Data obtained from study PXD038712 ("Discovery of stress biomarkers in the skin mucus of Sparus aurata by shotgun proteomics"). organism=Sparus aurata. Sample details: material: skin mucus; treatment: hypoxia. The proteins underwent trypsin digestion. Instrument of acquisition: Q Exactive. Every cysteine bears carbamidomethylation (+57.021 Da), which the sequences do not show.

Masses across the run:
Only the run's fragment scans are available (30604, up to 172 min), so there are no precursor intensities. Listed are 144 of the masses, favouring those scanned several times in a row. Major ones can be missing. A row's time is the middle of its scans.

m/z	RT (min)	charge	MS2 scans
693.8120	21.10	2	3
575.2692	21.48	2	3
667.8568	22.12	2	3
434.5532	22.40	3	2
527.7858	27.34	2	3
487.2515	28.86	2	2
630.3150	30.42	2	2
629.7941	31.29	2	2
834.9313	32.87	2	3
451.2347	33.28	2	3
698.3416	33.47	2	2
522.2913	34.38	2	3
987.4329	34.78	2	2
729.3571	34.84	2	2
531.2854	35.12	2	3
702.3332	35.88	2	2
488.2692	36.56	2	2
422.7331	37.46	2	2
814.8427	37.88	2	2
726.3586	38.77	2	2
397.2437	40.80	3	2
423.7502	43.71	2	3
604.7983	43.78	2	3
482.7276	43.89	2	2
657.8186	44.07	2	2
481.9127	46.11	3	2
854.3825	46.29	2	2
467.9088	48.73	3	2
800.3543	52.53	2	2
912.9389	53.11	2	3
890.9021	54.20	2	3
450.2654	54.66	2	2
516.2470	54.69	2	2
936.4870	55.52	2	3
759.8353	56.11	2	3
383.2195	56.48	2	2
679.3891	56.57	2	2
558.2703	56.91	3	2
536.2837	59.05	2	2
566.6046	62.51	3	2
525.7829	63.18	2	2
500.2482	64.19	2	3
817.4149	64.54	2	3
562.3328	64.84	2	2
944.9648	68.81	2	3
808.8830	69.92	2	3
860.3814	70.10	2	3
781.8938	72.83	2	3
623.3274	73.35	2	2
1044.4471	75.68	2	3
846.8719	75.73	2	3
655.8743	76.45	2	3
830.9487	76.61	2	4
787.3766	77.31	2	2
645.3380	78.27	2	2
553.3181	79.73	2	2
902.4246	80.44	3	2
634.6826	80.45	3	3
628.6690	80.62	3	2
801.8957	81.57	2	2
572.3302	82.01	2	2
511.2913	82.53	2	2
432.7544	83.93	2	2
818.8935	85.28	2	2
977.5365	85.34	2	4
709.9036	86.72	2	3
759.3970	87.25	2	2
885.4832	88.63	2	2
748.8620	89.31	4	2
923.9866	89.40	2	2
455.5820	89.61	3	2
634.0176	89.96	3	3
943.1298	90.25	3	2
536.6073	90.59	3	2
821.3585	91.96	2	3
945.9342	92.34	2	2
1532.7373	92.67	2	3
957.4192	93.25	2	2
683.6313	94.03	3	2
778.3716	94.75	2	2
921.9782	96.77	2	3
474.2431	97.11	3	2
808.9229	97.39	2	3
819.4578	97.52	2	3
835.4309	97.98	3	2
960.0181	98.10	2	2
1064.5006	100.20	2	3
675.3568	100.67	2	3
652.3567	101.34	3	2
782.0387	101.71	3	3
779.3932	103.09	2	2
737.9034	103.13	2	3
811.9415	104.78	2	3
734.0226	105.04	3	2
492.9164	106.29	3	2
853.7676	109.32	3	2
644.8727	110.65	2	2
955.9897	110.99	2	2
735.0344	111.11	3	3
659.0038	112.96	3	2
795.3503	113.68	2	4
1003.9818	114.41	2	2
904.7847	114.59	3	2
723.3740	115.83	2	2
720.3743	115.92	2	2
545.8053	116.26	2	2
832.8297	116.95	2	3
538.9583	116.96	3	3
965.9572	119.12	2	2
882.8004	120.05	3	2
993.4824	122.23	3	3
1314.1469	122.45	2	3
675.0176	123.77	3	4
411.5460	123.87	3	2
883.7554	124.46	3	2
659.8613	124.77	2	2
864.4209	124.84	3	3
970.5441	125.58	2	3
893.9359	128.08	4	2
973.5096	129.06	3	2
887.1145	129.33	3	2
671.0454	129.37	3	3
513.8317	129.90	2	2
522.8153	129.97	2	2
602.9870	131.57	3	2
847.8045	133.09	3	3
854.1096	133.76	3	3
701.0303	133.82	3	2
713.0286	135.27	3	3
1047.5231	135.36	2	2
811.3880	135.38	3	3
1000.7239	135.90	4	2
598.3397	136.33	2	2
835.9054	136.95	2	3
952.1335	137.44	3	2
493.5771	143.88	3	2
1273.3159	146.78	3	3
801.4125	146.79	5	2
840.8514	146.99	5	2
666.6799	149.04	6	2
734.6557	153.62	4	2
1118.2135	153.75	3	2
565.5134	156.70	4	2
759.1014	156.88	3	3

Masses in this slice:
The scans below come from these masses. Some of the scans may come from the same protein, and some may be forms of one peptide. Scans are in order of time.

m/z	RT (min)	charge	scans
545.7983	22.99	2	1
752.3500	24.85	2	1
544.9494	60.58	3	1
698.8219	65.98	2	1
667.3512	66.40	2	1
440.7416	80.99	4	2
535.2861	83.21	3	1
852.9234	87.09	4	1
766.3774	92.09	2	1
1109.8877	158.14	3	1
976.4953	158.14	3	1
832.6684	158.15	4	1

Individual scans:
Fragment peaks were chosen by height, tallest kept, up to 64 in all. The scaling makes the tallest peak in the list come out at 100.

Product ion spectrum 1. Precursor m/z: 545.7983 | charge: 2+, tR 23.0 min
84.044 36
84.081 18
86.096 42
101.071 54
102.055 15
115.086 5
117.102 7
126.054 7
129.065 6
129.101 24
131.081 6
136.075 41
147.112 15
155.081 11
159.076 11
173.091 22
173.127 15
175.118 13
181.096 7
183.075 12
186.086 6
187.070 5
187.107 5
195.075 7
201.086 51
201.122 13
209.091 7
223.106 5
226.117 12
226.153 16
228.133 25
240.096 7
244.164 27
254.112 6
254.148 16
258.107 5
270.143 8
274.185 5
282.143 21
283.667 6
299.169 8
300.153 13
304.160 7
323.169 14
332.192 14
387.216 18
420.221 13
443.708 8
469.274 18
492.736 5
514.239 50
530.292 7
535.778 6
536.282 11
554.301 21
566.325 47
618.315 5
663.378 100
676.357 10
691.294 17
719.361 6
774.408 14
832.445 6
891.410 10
Annotated peaks:
ion	m/z
y1	147.11
y2	244.16
y4	469.27
y5	566.33
y5++	283.67
y6	663.38
y6++	332.19
b2	201.09
b3	300.15
b7	719.36
y1-H2O	129.10
y2-H2O	226.15
y7-NH3	774.41
b2-H2O	183.08
b3-H2O	282.14
a1	102.06
a2	173.09
int(AVQ)	299.17
int(QPP)	323.17
int(QPPP)	420.22
immonium E-H2O	84.04
immonium K-NH3	84.08
immonium Q	101.07
Interpretation: EAVQPPPQPK
ID confidence: high, 99%
Competing matches: none in contention

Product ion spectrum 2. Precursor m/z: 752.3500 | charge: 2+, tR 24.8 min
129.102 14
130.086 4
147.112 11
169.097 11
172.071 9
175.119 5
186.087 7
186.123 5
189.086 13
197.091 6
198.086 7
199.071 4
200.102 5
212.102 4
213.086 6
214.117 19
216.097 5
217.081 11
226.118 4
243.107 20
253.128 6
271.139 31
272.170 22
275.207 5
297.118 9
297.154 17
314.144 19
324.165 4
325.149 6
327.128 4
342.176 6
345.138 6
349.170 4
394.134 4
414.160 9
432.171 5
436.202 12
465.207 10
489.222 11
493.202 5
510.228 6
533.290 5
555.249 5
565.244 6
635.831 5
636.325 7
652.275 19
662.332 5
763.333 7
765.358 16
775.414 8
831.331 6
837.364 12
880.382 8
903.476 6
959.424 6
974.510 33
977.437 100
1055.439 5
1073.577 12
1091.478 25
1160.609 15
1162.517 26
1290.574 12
Annotated peaks:
ion	m/z
y1	147.11
y3	349.17
y4	436.20
y5	565.24
y6	652.28
y7	765.36
y8	880.38
y9	977.44
y9++	489.22
y10	1091.48
y11	1162.52
y13	1290.57
b2	214.12
b3	271.14
b4	342.18
y1-H2O	129.10
y1-NH3	130.09
y9-H2O	959.42
b2-NH3	197.09
b3-H2O	253.13
b4-H2O	324.17
b4-NH3	325.15
b6-NH3	510.23
a2	186.12
int(NG)	172.07
int(AN)	186.09
int(SE-CO)	189.09
int(SE-H2O)	199.07
int(GAA)	200.10
int(NP)	212.10
int(PD)	213.09
int(SE)	217.08
int(NGA)	243.11
int(NGAA)	314.14
int(NPD)	327.13
Interpretation: VNGAANPDLSESSDK
ID confidence: high, 99%
Competing matches: none in contention

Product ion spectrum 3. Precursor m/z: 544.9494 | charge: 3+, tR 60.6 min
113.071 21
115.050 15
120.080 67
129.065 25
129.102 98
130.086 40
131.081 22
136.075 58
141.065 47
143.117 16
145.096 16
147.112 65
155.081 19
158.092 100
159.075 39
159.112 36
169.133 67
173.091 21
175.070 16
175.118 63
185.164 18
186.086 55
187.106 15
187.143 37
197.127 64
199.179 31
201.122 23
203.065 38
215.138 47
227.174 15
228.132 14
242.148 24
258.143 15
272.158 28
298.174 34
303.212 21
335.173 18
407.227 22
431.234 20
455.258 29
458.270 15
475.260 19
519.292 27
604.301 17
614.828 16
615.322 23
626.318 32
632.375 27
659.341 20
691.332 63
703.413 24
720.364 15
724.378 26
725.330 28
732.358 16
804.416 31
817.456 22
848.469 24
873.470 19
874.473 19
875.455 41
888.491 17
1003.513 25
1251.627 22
Annotated peaks:
ion	m/z
y1	147.11
y2	303.21
y4	475.26
y5	604.30
y6	691.33
y7	804.42
y8	875.46
y9	1003.51
y11	1251.63
y11++	626.32
y13++	724.38
b2	186.09
y1-H2O	129.10
y1-NH3	130.09
a2	158.09
int(ALS)	272.16
int(PVT)	298.17
immonium F	120.08
Interpretation: NAPVTFQALSEGDRK
ID confidence: high, 99%
Competing matches: none in contention

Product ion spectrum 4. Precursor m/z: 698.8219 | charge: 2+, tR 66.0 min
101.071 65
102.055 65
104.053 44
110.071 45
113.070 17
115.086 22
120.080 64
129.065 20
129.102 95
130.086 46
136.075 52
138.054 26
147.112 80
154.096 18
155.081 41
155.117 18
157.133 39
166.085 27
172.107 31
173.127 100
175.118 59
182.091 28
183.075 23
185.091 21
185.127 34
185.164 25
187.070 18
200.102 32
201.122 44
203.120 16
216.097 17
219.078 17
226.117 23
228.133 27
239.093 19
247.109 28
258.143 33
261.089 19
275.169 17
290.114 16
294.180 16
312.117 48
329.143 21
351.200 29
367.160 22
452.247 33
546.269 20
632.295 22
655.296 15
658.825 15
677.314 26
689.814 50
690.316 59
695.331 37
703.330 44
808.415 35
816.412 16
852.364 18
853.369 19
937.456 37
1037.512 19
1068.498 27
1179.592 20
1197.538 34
Annotated peaks:
ion	m/z
y1	147.11
y2	294.18
y3	351.20
y4	452.25
y6	695.33
y7	808.42
y8	937.46
y9	1068.50
y10	1197.54
b2	200.10
b3	329.14
y1-H2O	129.10
y1-NH3	130.09
y6-H2O	677.31
b2-H2O	182.09
b2-NH3	183.08
b3-NH3	312.12
a1	101.07
a2	172.11
prec-H2O++	689.81
int(LN)	228.13
int(EM)	261.09
immonium E	102.06
immonium M	104.05
immonium F	120.08
prec-H2O++ isotope	690.32
Interpretation: QAEMELNETGFK
ID confidence: high, 99%
Competing matches: none in contention

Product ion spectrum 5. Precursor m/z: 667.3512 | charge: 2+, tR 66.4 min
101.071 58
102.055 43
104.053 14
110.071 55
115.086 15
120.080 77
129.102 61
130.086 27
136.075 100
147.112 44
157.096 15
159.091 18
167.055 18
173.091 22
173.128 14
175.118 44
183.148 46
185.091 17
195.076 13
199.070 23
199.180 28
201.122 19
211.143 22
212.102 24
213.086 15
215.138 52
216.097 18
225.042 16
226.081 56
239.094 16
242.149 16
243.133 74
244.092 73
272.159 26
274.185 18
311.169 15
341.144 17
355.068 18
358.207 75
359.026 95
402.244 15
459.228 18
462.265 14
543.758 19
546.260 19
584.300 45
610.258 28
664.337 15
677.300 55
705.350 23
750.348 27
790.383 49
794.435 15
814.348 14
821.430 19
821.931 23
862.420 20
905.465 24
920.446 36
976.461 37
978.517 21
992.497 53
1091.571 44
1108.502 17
Annotated peaks:
ion	m/z
y1	175.12
y4	462.27
y6	705.35
y8	905.47
y9	992.50
y10	1091.57
b2	243.13
a2	215.14
immonium Q	101.07
immonium E	102.06
Interpretation: LEVSSLQDTVSR
ID confidence: high, 99%
Competing matches: none in contention

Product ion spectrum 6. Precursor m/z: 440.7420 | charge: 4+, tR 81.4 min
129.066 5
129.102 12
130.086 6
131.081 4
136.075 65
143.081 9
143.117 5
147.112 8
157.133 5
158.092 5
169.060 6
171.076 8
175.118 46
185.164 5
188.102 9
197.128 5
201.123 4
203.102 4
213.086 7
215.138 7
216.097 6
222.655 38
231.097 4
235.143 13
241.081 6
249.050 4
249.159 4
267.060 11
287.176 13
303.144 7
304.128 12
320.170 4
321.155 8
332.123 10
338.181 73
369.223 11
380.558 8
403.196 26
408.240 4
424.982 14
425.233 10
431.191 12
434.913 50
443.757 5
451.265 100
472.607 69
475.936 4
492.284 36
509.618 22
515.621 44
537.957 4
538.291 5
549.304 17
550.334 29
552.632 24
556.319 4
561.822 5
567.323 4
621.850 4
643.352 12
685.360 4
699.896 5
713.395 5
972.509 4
Annotated peaks:
ion	m/z
y1	175.12
y3++	222.66
y4++	287.18
y6++	408.24
y7++	443.76
y8++	492.28
y9+++	380.56
y10+++	434.91
y11+++	472.61
y12+++	515.62
y13+++	549.30
b2	216.10
y1-NH3	158.09
y4-NH3	556.32
y5-NH3	685.36
y9-NH3++	561.82
y10-NH3++	643.35
y11-NH3++	699.90
a2	188.10
int(TE-CO)	203.10
int(TE-H2O)	213.09
int(TE)	231.10
int(YR)	320.17
immonium Y	136.08
Interpretation: NTELYRPALEELRR
ID confidence: high, 99%
Competing matches: none in contention

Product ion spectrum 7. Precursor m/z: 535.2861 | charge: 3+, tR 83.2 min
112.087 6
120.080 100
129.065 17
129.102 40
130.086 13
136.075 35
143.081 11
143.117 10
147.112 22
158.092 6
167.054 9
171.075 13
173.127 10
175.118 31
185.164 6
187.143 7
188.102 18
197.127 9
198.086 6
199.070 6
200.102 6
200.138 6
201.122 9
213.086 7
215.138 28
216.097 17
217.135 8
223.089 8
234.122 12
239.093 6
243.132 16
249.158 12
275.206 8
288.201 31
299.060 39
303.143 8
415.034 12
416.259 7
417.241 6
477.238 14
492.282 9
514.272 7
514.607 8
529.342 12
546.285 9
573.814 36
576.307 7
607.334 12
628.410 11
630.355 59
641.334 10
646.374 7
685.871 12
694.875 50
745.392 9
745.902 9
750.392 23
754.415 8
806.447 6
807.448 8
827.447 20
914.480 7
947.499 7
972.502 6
Annotated peaks:
ion	m/z
y1	175.12
y2	288.20
y3	417.24
y4	546.29
y8++	492.28
y9++	573.81
y10++	630.36
y11++	694.88
b2	216.10
y1-NH3	158.09
y11-H2O++	685.87
b2-H2O	198.09
b2-NH3	199.07
a2	188.10
immonium R-NH3	112.09
immonium Y	136.08
Interpretation: NTELYRPALEELR
ID confidence: high, 99%
Competing matches: none in contention

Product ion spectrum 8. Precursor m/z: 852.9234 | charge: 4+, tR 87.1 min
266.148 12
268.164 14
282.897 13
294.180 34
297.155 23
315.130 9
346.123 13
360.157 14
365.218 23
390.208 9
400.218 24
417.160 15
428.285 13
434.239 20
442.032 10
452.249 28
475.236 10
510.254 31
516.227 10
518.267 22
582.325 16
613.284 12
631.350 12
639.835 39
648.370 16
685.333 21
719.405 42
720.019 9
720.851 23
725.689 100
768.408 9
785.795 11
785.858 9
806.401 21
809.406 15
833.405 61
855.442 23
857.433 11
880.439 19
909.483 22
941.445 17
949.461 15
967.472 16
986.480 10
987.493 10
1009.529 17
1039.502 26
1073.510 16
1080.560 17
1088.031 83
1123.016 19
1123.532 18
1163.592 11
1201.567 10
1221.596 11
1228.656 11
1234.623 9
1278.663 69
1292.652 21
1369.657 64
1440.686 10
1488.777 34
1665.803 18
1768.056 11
Annotated peaks:
ion	m/z
y3	390.21
y4	518.27
y5	631.35
y6	768.41
y7	855.44
y8	986.48
y9	1073.51
y10	1201.57
y12	1369.66
y12++	685.33
y13	1440.69
y13++	720.85
y15	1665.80
y15++	833.41
y17++	941.45
y19++	1039.50
y20++	1088.03
y20+++	725.69
y31++++	806.40
b5	516.23
b6	613.28
b8	809.41
b9	880.44
b10	967.47
b12	1163.59
b13	1234.62
b10-H2O	949.46
int(APP)	266.15
int(PVA)	268.16
int(PPV)	294.18
int(PQA)	297.16
int(SEE)	346.12
int(APPV)	365.22
int(SEEA)	417.16
int(PPVAS)	452.25
int(PPVSE)	510.25
Interpretation: VSEEAPPVASPVAPPVSEPQAPAQSMSHIQQSR
ID confidence: high, 99%
Competing matches: none in contention

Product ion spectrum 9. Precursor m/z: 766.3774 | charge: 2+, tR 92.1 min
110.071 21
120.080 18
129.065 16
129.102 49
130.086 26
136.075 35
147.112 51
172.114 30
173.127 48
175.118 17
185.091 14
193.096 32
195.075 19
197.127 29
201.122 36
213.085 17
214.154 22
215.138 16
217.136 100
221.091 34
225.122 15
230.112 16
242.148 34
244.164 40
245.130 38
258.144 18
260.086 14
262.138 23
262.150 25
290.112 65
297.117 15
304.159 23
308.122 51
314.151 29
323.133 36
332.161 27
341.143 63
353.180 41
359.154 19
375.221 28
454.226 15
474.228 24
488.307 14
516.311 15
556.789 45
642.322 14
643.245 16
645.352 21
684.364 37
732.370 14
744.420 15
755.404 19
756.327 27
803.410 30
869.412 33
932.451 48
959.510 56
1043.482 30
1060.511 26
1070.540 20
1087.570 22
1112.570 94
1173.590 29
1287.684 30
Annotated peaks:
ion	m/z
y1	147.11
y2	262.14
y3	375.22
y4	488.31
y6	732.37
y7	803.41
y8	932.45
y9	1060.51
y10	1173.59
b3	359.15
y1-H2O	129.10
y1-NH3	130.09
y9-NH3	1043.48
y11-H2O++	642.32
b2-H2O	213.09
b3-H2O	341.14
b4-H2O	454.23
Interpretation: ETQLQEADEILDK
ID confidence: high, 99%
Competing matches: none in contention

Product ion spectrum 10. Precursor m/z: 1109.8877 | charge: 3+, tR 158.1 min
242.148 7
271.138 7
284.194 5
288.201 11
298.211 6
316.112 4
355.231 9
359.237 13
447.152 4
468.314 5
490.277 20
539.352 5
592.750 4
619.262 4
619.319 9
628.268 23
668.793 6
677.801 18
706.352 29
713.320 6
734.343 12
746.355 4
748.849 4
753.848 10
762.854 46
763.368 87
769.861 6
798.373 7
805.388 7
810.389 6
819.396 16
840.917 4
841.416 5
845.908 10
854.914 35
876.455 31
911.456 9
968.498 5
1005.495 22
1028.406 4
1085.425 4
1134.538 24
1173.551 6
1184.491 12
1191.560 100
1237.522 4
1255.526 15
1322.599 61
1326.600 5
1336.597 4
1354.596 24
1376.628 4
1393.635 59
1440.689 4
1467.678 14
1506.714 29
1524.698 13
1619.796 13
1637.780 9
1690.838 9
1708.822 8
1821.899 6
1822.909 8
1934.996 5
Annotated peaks:
ion	m/z
y2	288.20
y3	359.24
y4	490.28
y5	619.32
y6	706.35
y7	763.37
y8	876.46
y9	1005.50
y10	1134.54
y11	1191.56
y12	1322.60
y13	1393.64
y14	1506.71
y15	1619.80
y16	1690.84
b10	1028.41
b11	1085.43
b12	1184.49
b12++	592.75
b13	1255.53
b13++	628.27
b14	1354.60
b14++	677.80
b15	1467.68
b15++	734.34
b16	1524.70
b16++	762.85
b17	1637.78
b17++	819.40
b18	1708.82
b18++	854.91
b19	1821.90
b19++	911.46
b20	1935.00
y11-H2O	1173.55
b13-H2O	1237.52
b13-H2O++	619.26
b14-H2O	1336.60
b14-H2O++	668.79
b16-H2O++	753.85
b17-H2O++	810.39
b18-H2O++	845.91
a14	1326.60
int(GIA)	242.15
int(AVL)	284.19
int(IAL)	298.21
int(GEE)	316.11
int(LGIA)	355.23
int(MGEE)	447.15
b19 isotope	1822.91
Interpretation: ETAADMGSHQGVAVLGIALIAMGEEIGSEMALR
ID confidence: high, 98%
Competing matches: none in contention

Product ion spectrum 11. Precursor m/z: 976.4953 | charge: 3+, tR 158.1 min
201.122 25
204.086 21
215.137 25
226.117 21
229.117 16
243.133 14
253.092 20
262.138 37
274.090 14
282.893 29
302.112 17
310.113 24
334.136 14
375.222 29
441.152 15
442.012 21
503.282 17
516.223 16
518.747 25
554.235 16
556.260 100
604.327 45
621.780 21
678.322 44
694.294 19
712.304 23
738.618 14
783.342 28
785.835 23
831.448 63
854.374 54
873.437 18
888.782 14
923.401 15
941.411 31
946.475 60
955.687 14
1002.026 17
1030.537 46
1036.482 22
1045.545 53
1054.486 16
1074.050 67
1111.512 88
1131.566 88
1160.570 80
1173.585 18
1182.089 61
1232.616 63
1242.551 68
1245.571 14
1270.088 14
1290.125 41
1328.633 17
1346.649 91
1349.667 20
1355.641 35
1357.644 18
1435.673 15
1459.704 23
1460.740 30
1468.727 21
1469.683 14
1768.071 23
Annotated peaks:
ion	m/z
y2	262.14
y3	375.22
y4	503.28
y5	604.33
y8	831.45
y9	946.48
y10	1045.55
y11	1160.57
y12	1346.65
b2	253.09
b3	310.11
b4	441.15
b5	554.24
b7	712.30
b8	783.34
b9	854.37
b10	941.41
b11	1054.49
b12	1111.51
b12++	556.26
b13	1242.55
b13++	621.78
b14	1355.64
b14++	678.32
b15	1468.73
y12-H2O	1328.63
b7-H2O	694.29
b10-H2O	923.40
b11-H2O	1036.48
b11-H2O++	518.75
int(LS)	201.12
int(LT)	215.14
int(ID)	229.12
int(WD)	302.11
Interpretation: DHGMLSAAASLGMILLWDVDGGLTQIDK
ID confidence: high, 99%
Competing matches: none in contention

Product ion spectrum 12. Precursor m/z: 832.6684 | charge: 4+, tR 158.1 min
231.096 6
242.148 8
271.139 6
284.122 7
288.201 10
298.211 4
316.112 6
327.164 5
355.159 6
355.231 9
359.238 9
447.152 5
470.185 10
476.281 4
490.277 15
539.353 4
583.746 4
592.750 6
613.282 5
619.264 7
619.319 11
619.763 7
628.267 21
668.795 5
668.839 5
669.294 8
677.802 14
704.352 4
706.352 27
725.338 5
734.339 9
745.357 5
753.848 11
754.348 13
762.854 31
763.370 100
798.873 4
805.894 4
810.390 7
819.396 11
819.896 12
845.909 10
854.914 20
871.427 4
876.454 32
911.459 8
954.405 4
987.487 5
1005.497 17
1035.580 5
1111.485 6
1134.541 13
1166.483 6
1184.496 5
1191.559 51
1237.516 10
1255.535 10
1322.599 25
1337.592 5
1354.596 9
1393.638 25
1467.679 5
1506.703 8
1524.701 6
The same neutral mass as scan 10, in a different charge state and at about the same time. Shared peaks include that scan's y6, y7, y8, y9, y10, y11, y12 and y13.
Annotated peaks:
ion	m/z
y2	288.20
y3	359.24
y4	490.28
y5	619.32
y6	706.35
y7	763.37
y8	876.45
y9	1005.50
y10	1134.54
y11	1191.56
y12	1322.60
y13	1393.64
b2	231.10
b12	1184.50
b12++	592.75
b13	1255.54
b13++	628.27
b14	1354.60
b14++	677.80
b15	1467.68
b15++	734.34
b16	1524.70
b16++	762.85
b17++	819.40
b18++	854.91
b19++	911.46
y7-H2O	745.36
y9-H2O	987.49
b3-H2O	284.12
b4-H2O	355.16
b5-H2O	470.19
b12-H2O	1166.48
b12-H2O++	583.75
b13-H2O	1237.52
b13-H2O++	619.26
b14-H2O++	668.80
b14-NH3++	669.29
b15-H2O++	725.34
b16-H2O++	753.85
b16-NH3++	754.35
b17-H2O++	810.39
b18-H2O++	845.91
int(GIA)	242.15
int(IAL)	298.21
int(GEE)	316.11
int(LGIA)	355.23
int(MGEE)	447.15
b13-H2O++ isotope	619.76
b17++ isotope	819.90
Interpretation: ETAADMGSHQGVAVLGIALIAMGEEIGSEMALR
ID confidence: high, 99%
Competing matches: none in contention

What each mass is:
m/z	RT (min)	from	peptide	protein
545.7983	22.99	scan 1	EAVQPPPQPK	GIGYF2
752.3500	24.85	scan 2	VNGAANPDLSESSDK	RAB27A
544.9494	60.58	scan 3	NAPVTFQALSEGDRK	OPHN1
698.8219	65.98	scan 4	QAEMELNETGFK	OPHN1
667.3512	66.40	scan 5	LEVSSLQDTVSR	si:dkey-17m8.1
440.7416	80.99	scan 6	NTELYRPALEELRR	PSMD2
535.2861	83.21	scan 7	NTELYRPALEELR	PSMD2
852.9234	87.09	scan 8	VSEEAPPVASPVAPPVSEPQAPAQSMSHIQQSR	GIGYF2
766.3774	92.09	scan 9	ETQLQEADEILDK	OPHN1
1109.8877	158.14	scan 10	ETAADMGSHQGVAVLGIALIAMGEEIGSEMALR	PSMD2
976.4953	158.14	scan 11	DHGMLSAAASLGMILLWDVDGGLTQIDK	PSMD2
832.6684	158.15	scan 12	ETAADMGSHQGVAVLGIALIAMGEEIGSEMALR	PSMD2

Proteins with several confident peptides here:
- Scans 1 and 8: 2 peptides of GRB10 interacting GYF protein 2 (GIGYF2, A0A671Z0I3). These scans cover residues 404-436 and 1144-1153 of its 1353 residues.
- Scans 3, 4 and 9: 3 peptides of Oligophrenin 1 (OPHN1, A0A671WTV3). These scans cover residues 157-169, 343-357 and 377-388 of its 790 residues.
- Scans 6, 7, 10, 11 and 12: 4 peptides of 26S proteasome non-ATPase regulatory subunit 2 (PSMD2, A0A671XJV0). These scans cover residues 63-76, 400-427 and 639-671 of its 906 residues.